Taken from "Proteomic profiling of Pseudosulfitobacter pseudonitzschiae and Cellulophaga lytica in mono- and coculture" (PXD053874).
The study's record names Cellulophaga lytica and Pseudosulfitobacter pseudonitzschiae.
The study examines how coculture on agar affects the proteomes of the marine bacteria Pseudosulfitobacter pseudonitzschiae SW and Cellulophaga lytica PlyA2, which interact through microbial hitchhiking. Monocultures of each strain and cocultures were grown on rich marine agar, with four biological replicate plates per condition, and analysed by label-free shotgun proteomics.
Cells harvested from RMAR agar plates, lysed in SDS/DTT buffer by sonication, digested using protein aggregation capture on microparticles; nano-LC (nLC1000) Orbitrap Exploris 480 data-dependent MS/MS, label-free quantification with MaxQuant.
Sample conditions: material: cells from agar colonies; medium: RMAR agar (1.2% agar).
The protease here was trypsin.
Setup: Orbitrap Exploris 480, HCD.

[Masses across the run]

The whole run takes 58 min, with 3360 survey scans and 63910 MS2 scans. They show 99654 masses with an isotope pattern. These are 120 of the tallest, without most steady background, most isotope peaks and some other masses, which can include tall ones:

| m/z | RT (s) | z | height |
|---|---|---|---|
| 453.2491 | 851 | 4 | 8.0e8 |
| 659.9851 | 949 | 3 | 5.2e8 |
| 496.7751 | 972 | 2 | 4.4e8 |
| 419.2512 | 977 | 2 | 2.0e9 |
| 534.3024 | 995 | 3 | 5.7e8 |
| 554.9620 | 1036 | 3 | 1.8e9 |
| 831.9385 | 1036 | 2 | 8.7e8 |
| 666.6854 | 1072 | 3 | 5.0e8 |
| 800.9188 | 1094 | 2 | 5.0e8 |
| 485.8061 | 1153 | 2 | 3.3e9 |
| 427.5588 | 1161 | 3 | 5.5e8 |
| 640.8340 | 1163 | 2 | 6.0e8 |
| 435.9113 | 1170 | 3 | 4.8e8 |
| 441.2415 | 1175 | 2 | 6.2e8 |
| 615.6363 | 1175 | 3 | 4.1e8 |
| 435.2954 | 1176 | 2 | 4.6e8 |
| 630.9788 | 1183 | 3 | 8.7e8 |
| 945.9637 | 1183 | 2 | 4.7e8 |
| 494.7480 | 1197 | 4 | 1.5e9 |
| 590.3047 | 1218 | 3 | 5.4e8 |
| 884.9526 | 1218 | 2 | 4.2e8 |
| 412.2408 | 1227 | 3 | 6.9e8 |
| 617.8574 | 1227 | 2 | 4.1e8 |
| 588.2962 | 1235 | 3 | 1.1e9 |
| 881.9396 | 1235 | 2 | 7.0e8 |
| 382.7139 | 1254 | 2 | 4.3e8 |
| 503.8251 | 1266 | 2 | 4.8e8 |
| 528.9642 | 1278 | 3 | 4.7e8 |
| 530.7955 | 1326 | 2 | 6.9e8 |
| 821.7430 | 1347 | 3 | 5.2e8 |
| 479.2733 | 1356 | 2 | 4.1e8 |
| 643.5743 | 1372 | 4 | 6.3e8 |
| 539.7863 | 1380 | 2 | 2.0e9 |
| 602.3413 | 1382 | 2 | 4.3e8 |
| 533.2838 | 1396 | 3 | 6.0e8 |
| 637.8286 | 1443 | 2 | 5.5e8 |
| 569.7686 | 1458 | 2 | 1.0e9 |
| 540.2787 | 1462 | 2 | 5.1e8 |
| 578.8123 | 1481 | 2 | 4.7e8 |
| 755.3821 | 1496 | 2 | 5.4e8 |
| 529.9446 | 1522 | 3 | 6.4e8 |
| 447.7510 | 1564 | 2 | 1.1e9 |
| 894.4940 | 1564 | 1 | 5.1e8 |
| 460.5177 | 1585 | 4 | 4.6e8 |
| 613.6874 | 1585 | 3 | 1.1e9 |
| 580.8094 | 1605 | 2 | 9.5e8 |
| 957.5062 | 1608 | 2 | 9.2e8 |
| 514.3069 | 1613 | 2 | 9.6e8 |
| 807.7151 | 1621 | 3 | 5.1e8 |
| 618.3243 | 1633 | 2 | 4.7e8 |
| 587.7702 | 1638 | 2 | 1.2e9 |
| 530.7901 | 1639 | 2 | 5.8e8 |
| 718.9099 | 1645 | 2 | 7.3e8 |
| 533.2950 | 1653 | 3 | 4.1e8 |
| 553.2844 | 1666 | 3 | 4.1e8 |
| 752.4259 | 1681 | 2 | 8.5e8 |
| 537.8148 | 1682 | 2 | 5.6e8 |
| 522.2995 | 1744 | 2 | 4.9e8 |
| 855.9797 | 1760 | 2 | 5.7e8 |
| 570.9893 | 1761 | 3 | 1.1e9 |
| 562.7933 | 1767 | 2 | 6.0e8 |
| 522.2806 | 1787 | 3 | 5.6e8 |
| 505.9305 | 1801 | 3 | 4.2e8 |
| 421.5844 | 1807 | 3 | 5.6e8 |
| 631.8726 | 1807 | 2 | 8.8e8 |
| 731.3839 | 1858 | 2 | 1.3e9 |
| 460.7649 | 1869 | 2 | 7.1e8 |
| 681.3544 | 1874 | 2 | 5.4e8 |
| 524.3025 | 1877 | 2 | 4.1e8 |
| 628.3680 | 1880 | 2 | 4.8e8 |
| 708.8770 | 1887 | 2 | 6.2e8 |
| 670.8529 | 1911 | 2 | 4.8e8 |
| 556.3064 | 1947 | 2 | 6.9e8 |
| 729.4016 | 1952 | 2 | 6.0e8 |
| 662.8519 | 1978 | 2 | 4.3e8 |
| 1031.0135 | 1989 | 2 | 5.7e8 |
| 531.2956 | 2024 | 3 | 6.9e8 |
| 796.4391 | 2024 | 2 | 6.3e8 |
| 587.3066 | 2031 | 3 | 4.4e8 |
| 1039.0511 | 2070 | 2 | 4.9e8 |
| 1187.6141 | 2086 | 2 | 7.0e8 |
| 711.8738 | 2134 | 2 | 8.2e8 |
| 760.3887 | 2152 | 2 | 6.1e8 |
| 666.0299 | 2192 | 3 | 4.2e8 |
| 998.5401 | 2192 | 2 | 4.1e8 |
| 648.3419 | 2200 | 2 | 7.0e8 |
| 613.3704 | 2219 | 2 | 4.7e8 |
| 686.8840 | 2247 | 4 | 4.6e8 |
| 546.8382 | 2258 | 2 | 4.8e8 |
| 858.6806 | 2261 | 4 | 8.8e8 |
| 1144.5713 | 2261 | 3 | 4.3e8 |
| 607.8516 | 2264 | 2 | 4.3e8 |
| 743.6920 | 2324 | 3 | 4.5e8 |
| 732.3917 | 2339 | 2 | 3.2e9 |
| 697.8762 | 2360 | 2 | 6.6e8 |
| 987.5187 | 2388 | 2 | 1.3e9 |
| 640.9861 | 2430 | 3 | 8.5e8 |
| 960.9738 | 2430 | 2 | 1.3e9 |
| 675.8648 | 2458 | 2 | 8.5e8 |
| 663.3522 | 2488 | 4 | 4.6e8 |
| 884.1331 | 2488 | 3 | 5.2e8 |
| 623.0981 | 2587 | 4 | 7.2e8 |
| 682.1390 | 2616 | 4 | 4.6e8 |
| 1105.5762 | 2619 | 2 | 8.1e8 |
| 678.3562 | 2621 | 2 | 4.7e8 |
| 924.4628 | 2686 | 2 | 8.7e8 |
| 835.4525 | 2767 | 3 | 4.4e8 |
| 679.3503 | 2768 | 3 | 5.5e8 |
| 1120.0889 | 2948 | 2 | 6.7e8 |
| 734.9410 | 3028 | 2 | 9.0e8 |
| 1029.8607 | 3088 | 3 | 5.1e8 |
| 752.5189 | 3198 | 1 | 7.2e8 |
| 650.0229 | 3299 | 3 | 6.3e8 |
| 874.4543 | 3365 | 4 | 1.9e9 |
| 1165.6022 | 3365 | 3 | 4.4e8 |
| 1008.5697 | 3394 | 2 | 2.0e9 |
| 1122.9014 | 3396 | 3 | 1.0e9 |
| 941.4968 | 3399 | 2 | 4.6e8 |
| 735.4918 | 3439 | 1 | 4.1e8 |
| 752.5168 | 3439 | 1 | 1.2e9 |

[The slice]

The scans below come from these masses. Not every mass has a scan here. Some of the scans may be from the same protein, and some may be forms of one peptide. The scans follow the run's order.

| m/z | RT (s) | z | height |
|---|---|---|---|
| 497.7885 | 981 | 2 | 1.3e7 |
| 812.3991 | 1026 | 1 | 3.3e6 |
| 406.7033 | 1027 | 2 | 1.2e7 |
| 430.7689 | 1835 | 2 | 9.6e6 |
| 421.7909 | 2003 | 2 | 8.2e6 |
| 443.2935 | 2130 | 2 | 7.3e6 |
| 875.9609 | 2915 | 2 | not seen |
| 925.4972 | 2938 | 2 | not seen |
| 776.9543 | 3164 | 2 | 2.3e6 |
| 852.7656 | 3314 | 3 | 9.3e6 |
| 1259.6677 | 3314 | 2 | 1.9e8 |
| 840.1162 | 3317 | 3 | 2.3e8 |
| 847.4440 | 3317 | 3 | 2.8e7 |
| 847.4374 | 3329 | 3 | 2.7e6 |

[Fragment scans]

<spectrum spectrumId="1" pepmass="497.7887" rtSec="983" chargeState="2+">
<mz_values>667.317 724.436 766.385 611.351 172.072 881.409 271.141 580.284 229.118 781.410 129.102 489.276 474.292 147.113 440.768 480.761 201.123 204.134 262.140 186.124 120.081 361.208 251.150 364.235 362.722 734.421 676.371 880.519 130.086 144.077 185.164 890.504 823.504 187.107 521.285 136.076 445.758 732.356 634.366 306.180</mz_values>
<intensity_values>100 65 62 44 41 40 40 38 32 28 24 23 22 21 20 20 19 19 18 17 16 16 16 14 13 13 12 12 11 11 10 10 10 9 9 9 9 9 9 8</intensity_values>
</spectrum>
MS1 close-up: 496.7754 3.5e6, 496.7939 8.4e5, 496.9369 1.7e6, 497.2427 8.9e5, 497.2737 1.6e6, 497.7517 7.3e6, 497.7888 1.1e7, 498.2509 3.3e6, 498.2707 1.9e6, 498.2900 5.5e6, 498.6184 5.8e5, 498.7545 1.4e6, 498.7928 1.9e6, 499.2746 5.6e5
Proposed sequence: NGVIHIVDK
Estimated confidence: 99%
Source protein: Beta-Ig-H3/fasciclin (Celly_0457, F0R9H0)
Marked peaks: 129.102 [y1-H2O], 130.086 [y1-NH3], 144.077 [a2], 147.113 [y1], 172.072 [b2], 251.150 [internal IH], 262.140 [y2], 271.141 [b3], 306.180 [y5²⁺], 361.208 [y3], 362.722 [y6²⁺], 364.235 [internal IHI], 440.768 [y8²⁺], 474.292 [y4], 489.276 [parent-NH3²⁺], 521.285 [b5], 611.351 [y5], 634.366 [b6], 724.436 [y6], 823.504 [y7], 880.519 [y8]

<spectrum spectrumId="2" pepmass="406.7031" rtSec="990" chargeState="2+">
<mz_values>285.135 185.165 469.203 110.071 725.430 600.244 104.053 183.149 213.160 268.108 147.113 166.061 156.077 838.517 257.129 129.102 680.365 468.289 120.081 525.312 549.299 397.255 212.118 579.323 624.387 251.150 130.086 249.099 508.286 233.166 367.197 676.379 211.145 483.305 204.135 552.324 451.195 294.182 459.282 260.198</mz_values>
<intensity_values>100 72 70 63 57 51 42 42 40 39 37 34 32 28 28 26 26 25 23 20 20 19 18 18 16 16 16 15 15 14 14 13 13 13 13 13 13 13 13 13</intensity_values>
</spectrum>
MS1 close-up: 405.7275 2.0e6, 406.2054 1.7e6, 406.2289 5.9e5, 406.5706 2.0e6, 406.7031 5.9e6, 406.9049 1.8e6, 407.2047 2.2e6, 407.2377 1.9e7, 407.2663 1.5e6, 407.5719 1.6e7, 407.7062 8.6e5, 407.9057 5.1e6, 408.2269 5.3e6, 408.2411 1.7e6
Proposed sequence: VLMPDTH
Estimated confidence: 99%
Source protein: Beta-Ig-H3/fasciclin (Celly_0457, F0R9H0)
Marked peaks: 104.053 [immonium M], 110.071 [immonium H], 156.077 [y1], 185.165 [a2], 213.160 [b2], 451.195 [y4-H2O], 469.203 [y4], 600.244 [y5]

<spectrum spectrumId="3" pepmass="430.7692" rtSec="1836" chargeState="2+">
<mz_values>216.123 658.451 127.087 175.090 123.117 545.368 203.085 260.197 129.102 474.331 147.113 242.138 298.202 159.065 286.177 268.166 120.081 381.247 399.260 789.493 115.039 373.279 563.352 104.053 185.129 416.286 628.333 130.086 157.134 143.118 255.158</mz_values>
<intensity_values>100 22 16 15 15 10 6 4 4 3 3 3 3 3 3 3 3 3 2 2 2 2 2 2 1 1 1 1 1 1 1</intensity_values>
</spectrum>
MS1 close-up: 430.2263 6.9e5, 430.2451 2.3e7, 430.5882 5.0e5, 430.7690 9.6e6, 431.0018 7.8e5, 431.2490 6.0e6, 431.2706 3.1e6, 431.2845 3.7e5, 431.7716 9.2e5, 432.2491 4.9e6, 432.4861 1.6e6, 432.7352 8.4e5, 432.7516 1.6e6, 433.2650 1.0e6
Proposed sequence: AMLATILK
Estimated confidence: 99%
Source protein: Beta-Ig-H3/fasciclin (Celly_0457, F0R9H0)
Marked peaks: 104.053 [immonium M], 129.102 [y1-H2O], 130.086 [y1-NH3], 147.113 [y1], 175.090 [a2], 203.085 [b2], 260.197 [y2], 268.166 [internal LAT-H2O], 286.177 [internal LAT], 373.279 [y3], 399.260 [internal LATI], 474.331 [y4], 545.368 [y5], 658.451 [y6], 789.493 [y7]

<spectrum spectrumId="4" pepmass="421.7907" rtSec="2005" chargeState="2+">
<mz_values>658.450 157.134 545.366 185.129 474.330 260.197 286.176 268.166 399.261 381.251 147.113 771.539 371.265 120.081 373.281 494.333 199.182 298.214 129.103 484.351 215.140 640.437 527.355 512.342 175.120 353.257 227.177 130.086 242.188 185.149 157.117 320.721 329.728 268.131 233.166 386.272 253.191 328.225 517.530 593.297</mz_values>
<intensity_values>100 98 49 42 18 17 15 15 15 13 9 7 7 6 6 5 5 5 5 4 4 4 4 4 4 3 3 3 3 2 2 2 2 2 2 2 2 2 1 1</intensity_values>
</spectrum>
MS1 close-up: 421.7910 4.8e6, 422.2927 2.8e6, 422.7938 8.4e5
Proposed sequence: ALLATILK
Estimated confidence: 99%
Source protein: Beta-Ig-H3/fasciclin (Celly_0457, F0R9H0)
Marked peaks: 129.103 [y1-H2O], 130.086 [y1-NH3], 147.113 [y1], 157.134 [a2], 185.129 [b2], 199.182 [internal LL-CO], 215.140 [internal TI], 227.177 [internal LL], 242.188 [y2-H2O], 260.197 [y2], 268.166 [internal LAT-H2O], 286.176 [internal LAT], 298.214 [b3], 320.721 [y6-H2O²⁺], 328.225 [internal TIL], 329.728 [y6²⁺], 373.281 [y3], 386.272 [y7²⁺], 399.261 [internal LLAT], 474.330 [y4], 527.355 [y5-H2O], 545.366 [y5], 640.437 [y6-H2O], 658.450 [y6], 771.539 [y7]

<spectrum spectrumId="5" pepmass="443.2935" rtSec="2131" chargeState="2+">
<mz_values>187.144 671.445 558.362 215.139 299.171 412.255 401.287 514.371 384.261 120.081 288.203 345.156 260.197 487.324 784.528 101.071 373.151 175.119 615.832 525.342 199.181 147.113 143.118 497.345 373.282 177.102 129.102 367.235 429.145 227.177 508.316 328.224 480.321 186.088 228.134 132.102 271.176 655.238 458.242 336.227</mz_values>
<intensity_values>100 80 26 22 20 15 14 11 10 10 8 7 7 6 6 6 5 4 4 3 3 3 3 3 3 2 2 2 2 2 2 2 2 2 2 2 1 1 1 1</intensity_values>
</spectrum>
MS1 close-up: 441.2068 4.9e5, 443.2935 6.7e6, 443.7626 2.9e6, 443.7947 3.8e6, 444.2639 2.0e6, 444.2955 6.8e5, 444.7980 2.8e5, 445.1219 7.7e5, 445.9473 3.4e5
Proposed sequence: TLLANILK
Estimated confidence: 99%
Source protein: Beta-Ig-H3/fasciclin (Celly_0457, F0R9H0)
Marked peaks: 129.102 [y1-H2O], 147.113 [y1], 186.088 [internal AN], 187.144 [a2], 199.181 [internal LL-CO], 215.139 [b2], 227.177 [internal LL], 228.134 [internal NI], 260.197 [y2], 299.171 [internal LAN], 328.224 [b3], 336.227 [y6²⁺], 373.282 [y3], 412.255 [internal LLAN], 487.324 [y4], 558.362 [y5], 671.445 [y6], 784.528 [y7]

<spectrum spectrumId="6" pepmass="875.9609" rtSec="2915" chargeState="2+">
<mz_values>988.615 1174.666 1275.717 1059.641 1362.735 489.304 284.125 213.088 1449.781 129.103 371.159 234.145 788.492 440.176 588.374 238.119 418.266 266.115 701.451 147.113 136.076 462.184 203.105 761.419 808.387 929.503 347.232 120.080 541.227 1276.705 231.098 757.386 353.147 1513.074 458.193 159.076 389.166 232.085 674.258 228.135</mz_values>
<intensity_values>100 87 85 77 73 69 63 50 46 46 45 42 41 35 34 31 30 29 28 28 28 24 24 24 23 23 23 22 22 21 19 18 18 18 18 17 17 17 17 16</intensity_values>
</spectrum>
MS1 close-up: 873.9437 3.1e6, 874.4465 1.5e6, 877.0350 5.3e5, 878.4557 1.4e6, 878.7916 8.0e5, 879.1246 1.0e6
Proposed sequence: ETASSTDALSSLVAALSK
Estimated confidence: 99%
Source protein: Beta-Ig-H3/fasciclin (Celly_0457, F0R9H0)
Marked peaks: 129.103 [y1-H2O], 147.113 [y1], 159.076 [internal AS], 203.105 [a2], 213.088 [b2-H2O], 231.098 [b2], 234.145 [y2], 284.125 [b3-H2O], 347.232 [y3], 371.159 [b4-H2O], 389.166 [b4], 418.266 [y4], 458.193 [b5-H2O], 489.304 [y5], 588.374 [y6], 674.258 [b7-H2O], 701.451 [y7], 788.492 [y8], 988.615 [y10], 1059.641 [y11], 1174.666 [y12], 1275.717 [y13], 1362.735 [y14], 1449.781 [y15]

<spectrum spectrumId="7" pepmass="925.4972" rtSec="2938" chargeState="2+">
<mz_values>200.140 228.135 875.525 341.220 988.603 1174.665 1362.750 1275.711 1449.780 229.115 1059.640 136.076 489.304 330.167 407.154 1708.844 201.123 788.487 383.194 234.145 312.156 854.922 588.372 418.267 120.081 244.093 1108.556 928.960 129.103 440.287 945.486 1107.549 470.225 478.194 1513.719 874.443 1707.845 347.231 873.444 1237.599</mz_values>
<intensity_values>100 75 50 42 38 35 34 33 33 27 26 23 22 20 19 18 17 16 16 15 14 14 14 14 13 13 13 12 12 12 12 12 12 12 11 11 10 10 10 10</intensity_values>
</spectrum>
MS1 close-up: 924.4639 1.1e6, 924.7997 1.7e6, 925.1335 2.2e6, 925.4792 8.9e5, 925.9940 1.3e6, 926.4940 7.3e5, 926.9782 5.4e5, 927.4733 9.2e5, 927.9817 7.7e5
Relative to scan 6, this peptide measures about 99.07 Da heavier. Recurring here: that scan's y6, y8, y10, y11, y12, y13, y14 and y15. Shifted by that mass: scan 6's b2 to 330.167 (b3 here).
Proposed sequence: VETASSTDALSSLVAALSK
Estimated confidence: 99%
Source protein: Beta-Ig-H3/fasciclin (Celly_0457, F0R9H0)
Marked peaks: 129.103 [y1-H2O], 201.123 [a2], 229.115 [b2], 234.145 [y2], 312.156 [b3-H2O], 330.167 [b3], 347.231 [y3], 383.194 [b4-H2O], 418.267 [y4], 470.225 [b5-H2O], 489.304 [y5], 588.372 [y6], 788.487 [y8], 875.525 [y9], 988.603 [y10], 1059.640 [y11], 1174.665 [y12], 1275.711 [y13], 1362.750 [y14], 1449.780 [y15]

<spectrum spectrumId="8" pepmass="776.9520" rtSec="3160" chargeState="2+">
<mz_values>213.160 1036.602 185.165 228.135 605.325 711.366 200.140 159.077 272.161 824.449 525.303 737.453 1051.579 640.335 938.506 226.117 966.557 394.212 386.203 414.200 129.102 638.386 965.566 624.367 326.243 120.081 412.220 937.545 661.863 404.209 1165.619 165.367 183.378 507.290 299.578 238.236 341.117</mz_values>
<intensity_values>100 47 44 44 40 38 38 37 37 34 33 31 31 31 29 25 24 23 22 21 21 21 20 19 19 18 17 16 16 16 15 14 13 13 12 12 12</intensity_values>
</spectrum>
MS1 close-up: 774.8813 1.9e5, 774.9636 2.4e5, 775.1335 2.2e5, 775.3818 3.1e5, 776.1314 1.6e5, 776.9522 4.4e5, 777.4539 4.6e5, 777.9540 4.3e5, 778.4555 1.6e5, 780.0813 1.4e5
Proposed sequence: VLLPQSVIDAINLGT
Estimated confidence: 99%
Source protein: Beta-Ig-H3/fasciclin (Celly_0457, F0R9H0)
Marked peaks: 159.077 [y2-H2O], 185.165 [a2], 213.160 [b2], 272.161 [y3-H2O], 326.243 [b3], 386.203 [y4-H2O], 404.209 [y4], 412.220 [internal PQSV], 414.200 [internal DAIN], 525.303 [internal PQSVI], 638.386 [b6], 737.453 [b7], 965.566 [b9], 1036.602 [b10]

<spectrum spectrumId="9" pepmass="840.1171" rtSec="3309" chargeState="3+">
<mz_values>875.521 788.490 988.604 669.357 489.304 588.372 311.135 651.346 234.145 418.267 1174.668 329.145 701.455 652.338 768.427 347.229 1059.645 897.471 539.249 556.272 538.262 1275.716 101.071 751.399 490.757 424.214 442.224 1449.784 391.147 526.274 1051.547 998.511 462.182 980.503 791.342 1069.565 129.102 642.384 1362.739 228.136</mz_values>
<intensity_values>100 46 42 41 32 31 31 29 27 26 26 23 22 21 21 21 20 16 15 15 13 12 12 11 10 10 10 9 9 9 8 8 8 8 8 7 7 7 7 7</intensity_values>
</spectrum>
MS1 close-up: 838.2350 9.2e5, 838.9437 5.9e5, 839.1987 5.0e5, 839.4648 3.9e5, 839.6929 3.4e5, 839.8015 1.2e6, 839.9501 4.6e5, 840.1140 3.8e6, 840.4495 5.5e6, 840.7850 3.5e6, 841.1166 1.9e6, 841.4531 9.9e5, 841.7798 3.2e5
Relative to scan 7, the neutral mass is about 668.35 Da heavier. Shared peaks include that scan's y8, y9, y10, y11, y12, y13, y14 and y15. Moved by the same mass: scan 7's b2 to 897.471 (b8 here), b3 to 998.511 (b9 here).
Proposed sequence: EAQLNIVETASSTDALSSLVAALSK
Estimated confidence: 99%
Source protein: Beta-Ig-H3/fasciclin (Celly_0457, F0R9H0)
Marked peaks: 101.071 [immonium Q], 129.102 [y1-H2O], 228.136 [internal LN], 234.145 [y2], 311.135 [b3-H2O], 329.145 [b3], 347.229 [y3], 391.147 [internal SSTD], 418.267 [y4], 424.214 [b4-H2O], 442.224 [b4], 489.304 [y5], 538.262 [b5-H2O], 539.249 [b5-NH3], 556.272 [b5], 588.372 [y6], 651.346 [b6-H2O], 652.338 [b6-NH3], 669.357 [b6], 701.455 [y7], 751.399 [b7-NH3], 768.427 [b7], 788.490 [y8], 875.521 [y9], 897.471 [b8], 980.503 [b9-H2O], 988.604 [y10], 998.511 [b9], 1051.547 [b10-H2O], 1059.645 [y11], 1069.565 [b10], 1174.668 [y12], 1275.716 [y13], 1362.739 [y14], 1449.784 [y15]

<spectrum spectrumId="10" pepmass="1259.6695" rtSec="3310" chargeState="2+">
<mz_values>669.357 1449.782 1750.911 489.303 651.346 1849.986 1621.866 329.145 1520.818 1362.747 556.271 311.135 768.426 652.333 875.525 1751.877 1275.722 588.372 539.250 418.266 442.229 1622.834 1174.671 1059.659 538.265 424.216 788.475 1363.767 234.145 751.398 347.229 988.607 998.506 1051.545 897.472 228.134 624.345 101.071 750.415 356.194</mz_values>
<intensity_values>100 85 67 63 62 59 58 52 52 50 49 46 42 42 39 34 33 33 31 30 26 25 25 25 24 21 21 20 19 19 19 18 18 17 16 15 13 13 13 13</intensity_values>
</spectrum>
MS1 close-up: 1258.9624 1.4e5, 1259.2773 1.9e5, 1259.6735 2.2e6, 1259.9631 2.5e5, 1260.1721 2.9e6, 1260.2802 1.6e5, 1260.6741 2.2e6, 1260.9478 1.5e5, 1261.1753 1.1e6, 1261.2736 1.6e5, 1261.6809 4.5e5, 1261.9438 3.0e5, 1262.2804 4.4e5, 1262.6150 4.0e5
The same neutral mass as scan 9, in a different charge state and at about the same time. The peaks in common include scan 9's y5, y6, y9, y10, y12, y13, y14 and y15.
Proposed sequence: EAQLNIVETASSTDALSSLVAALSK
Estimated confidence: 99%
Source protein: Beta-Ig-H3/fasciclin (Celly_0457, F0R9H0)
Marked peaks: 101.071 [immonium Q], 228.134 [internal LN], 234.145 [y2], 311.135 [b3-H2O], 329.145 [b3], 347.229 [y3], 356.194 [internal QLN], 418.266 [y4], 424.216 [b4-H2O], 442.229 [b4], 489.303 [y5], 538.265 [b5-H2O], 539.250 [b5-NH3], 556.271 [b5], 588.372 [y6], 651.346 [b6-H2O], 652.333 [b6-NH3], 669.357 [b6], 750.415 [b7-H2O], 751.398 [b7-NH3], 768.426 [b7], 875.525 [y9], 897.472 [b8], 988.607 [y10], 998.506 [b9], 1051.545 [b10-H2O], 1174.671 [y12], 1275.722 [y13], 1362.747 [y14], 1449.782 [y15], 1520.818 [y16], 1621.866 [y17], 1750.911 [y18], 1849.986 [y19]

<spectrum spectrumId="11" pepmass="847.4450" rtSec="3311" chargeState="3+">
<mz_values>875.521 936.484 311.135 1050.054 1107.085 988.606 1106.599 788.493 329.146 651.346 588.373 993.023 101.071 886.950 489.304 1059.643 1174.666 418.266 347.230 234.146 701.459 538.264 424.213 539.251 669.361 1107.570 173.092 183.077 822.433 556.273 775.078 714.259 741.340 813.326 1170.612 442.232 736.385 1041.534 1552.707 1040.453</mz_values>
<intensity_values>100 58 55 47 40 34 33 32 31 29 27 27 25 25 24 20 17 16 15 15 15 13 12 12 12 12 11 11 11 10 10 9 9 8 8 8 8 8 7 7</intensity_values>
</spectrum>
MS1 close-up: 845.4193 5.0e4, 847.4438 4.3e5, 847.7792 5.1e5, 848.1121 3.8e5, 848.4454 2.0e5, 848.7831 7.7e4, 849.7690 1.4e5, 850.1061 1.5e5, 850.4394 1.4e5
Proposed sequence: unidentified

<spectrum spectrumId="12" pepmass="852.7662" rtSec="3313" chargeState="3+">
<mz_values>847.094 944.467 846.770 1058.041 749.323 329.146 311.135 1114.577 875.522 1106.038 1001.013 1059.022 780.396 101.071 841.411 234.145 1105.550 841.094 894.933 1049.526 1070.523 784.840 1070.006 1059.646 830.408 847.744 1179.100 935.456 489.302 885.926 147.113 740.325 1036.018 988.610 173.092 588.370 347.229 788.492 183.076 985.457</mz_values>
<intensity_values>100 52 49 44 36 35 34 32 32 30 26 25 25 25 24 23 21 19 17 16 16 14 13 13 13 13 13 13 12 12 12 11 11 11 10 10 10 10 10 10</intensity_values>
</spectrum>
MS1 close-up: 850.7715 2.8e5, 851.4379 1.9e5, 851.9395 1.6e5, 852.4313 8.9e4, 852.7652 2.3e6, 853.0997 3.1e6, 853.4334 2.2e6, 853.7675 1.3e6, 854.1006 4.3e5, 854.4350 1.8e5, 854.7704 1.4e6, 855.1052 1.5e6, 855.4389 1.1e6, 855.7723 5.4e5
Relative to scan 9, the neutral mass is about 37.95 Da heavier. The peaks in common include scan 9's y2, y3, y5, y6, y8, y9, y10 and y11.
Proposed sequence: EAQLNIVETASSTDALSSLVAALSK with a potassium ion in place of a proton (+37.956 Da); the site is not settled
Estimated confidence: 90%
Source protein: Beta-Ig-H3/fasciclin (Celly_0457, F0R9H0)
Marked peaks: 101.071 [immonium Q], 147.113 [y1], 173.092 [a2], 183.076 [b2-H2O], 234.145 [y2], 311.135 [b3-H2O], 329.146 [b3], 347.229 [y3], 489.302 [y5], 588.370 [y6], 788.492 [y8], 830.408 [y17²⁺], 846.770 [parent-H2O³⁺], 847.094 [parent-NH3³⁺], 875.522 [y9], 885.926 [y18-H2O²⁺], 894.933 [y18²⁺], 935.456 [y19-H2O²⁺], 944.467 [y19²⁺], 988.610 [y10], 1001.013 [y20²⁺], 1049.526 [y21-NH3²⁺], 1058.041 [y21²⁺], 1059.646 [y11], 1105.550 [y22-H2O²⁺], 1114.577 [y22²⁺]

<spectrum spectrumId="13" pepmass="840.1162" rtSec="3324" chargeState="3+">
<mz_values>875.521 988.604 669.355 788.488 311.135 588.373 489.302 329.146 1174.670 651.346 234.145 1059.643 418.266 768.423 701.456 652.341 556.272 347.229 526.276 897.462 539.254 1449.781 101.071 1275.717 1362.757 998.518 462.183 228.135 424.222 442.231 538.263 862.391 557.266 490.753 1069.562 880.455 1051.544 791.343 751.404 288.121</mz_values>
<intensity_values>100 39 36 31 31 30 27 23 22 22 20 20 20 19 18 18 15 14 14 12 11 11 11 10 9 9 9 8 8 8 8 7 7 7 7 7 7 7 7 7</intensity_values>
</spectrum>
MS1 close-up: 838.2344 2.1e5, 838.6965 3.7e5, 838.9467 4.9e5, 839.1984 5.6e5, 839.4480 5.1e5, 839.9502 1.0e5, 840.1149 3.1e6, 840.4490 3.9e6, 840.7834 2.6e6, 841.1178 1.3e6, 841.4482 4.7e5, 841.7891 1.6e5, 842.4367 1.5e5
Same neutral mass as scan 10, at another charge and at about the same time. The peaks in common include that scan's y5, y6, y9, y10, y12, y13, y14 and y15.
Proposed sequence: EAQLNIVETASSTDALSSLVAALSK
Estimated confidence: 99%
Source protein: Beta-Ig-H3/fasciclin (Celly_0457, F0R9H0)
Marked peaks: 101.071 [immonium Q], 228.135 [internal LN], 234.145 [y2], 288.121 [internal TDA], 311.135 [b3-H2O], 329.146 [b3], 347.229 [y3], 418.266 [y4], 424.222 [b4-H2O], 442.231 [b4], 489.302 [y5], 538.263 [b5-H2O], 556.272 [b5], 588.373 [y6], 651.346 [b6-H2O], 669.355 [b6], 701.456 [y7], 751.404 [b7-NH3], 768.423 [b7], 788.488 [y8], 875.521 [y9], 897.462 [b8], 988.604 [y10], 998.518 [b9], 1051.544 [b10-H2O], 1059.643 [y11], 1069.562 [b10], 1174.670 [y12], 1275.717 [y13], 1362.757 [y14], 1449.781 [y15]

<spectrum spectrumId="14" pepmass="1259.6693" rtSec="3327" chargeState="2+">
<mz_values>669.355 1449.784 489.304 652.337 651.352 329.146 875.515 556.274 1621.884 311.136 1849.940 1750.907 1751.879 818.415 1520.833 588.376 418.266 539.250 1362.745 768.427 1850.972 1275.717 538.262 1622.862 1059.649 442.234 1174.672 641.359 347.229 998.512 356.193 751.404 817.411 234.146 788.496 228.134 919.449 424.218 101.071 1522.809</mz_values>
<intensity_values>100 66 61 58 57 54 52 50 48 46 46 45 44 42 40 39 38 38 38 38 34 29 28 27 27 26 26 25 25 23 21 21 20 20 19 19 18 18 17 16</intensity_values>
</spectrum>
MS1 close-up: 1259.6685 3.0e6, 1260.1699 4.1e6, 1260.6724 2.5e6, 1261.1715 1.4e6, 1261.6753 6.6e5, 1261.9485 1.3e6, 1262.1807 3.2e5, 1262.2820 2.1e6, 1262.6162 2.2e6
The same precursor as scan 10 and at about the same time. The peaks in common include that scan's y9, y12, y13, y14, y15, y16, y17 and y18.
Proposed sequence: EAQLNIVETASSTDALSSLVAALSK
Estimated confidence: 99%
Source protein: Beta-Ig-H3/fasciclin (Celly_0457, F0R9H0)
Marked peaks: 101.071 [immonium Q], 228.134 [internal LN], 234.146 [y2], 311.136 [b3-H2O], 329.146 [b3], 347.229 [y3], 356.193 [internal QLN], 418.266 [y4], 424.218 [b4-H2O], 442.234 [b4], 489.304 [y5], 538.262 [b5-H2O], 539.250 [b5-NH3], 556.274 [b5], 588.376 [y6], 641.359 [a6], 651.352 [b6-H2O], 652.337 [b6-NH3], 669.355 [b6], 751.404 [b7-NH3], 768.427 [b7], 788.496 [y8], 875.515 [y9], 998.512 [b9], 1059.649 [y11], 1174.672 [y12], 1275.717 [y13], 1362.745 [y14], 1449.784 [y15], 1520.833 [y16], 1621.884 [y17], 1750.907 [y18]

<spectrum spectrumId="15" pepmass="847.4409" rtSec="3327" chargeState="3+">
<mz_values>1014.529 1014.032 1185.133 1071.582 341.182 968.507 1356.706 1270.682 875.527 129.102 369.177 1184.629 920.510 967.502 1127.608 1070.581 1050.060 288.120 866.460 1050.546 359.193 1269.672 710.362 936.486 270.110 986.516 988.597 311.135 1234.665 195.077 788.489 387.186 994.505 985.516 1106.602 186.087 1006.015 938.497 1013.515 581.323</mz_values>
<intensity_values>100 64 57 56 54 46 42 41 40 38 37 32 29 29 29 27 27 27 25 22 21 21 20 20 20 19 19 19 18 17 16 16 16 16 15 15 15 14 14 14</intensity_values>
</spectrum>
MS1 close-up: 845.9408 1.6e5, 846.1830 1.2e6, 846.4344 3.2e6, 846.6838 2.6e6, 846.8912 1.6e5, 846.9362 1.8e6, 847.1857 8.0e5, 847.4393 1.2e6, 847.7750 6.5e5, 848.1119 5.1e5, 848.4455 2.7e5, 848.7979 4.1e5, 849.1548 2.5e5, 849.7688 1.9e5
Proposed sequence: EAQLNIVETASSTDALSSLVAALSK with a sodium ion in place of a proton (+21.982 Da); the site is not settled
Estimated confidence: 40%
Not ruled out: anything else (confidence 60%)
Source protein: Beta-Ig-H3/fasciclin (Celly_0457, F0R9H0), if the peptide is right
Marked peaks: 129.102 [y1-H2O], 311.135 [b3-H2O], 788.489 [y8], 875.527 [y9], 936.486 [y19²⁺], 988.597 [y10], 1050.060 [y21²⁺], 1106.602 [y22²⁺]

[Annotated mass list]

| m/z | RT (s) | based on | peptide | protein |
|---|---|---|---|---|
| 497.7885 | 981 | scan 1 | NGVIHIVDK | Beta-Ig-H3/fasciclin (F0R9H0) |
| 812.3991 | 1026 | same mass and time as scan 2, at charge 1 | VLMPDTH | Beta-Ig-H3/fasciclin (F0R9H0) |
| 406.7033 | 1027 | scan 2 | VLMPDTH | Beta-Ig-H3/fasciclin (F0R9H0) |
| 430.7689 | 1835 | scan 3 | AMLATILK | Beta-Ig-H3/fasciclin (F0R9H0) |
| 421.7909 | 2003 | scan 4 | ALLATILK | Beta-Ig-H3/fasciclin (F0R9H0) |
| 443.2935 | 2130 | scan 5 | TLLANILK | Beta-Ig-H3/fasciclin (F0R9H0) |
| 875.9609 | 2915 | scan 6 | ETASSTDALSSLVAALSK | Beta-Ig-H3/fasciclin (F0R9H0) |
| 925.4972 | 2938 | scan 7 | VETASSTDALSSLVAALSK | Beta-Ig-H3/fasciclin (F0R9H0) |
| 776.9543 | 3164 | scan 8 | VLLPQSVIDAINLGT | Beta-Ig-H3/fasciclin (F0R9H0) |
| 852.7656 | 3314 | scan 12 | EAQLNIVETASSTDALSSLVAALSK with a potassium ion in place of a proton (+37.956 Da); the site is not settled | Beta-Ig-H3/fasciclin (F0R9H0) |
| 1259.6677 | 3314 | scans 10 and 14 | EAQLNIVETASSTDALSSLVAALSK | Beta-Ig-H3/fasciclin (F0R9H0) |
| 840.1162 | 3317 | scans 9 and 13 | EAQLNIVETASSTDALSSLVAALSK | Beta-Ig-H3/fasciclin (F0R9H0) |
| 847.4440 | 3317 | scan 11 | unlabelled | - |
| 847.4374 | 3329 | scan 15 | EAQLNIVETASSTDALSSLVAALSK + a sodium ion in place of a proton (+21.982 Da) (site open) (only a guess) | Beta-Ig-H3/fasciclin (F0R9H0), if the peptide is right |

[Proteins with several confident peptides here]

- Scans 1, 2, 3, 4, 5, 6, 7, 8, 9, 10, 12, 13 and 14: 9 peptides of Beta-Ig-H3/fasciclin (Celly_0457, F0R9H0). These scans cover residues 31-55, 107-114, 180-194, 419-426, 483-491, 574-581 and 647-653 of its 653 residues. Scan 15 may belong here too.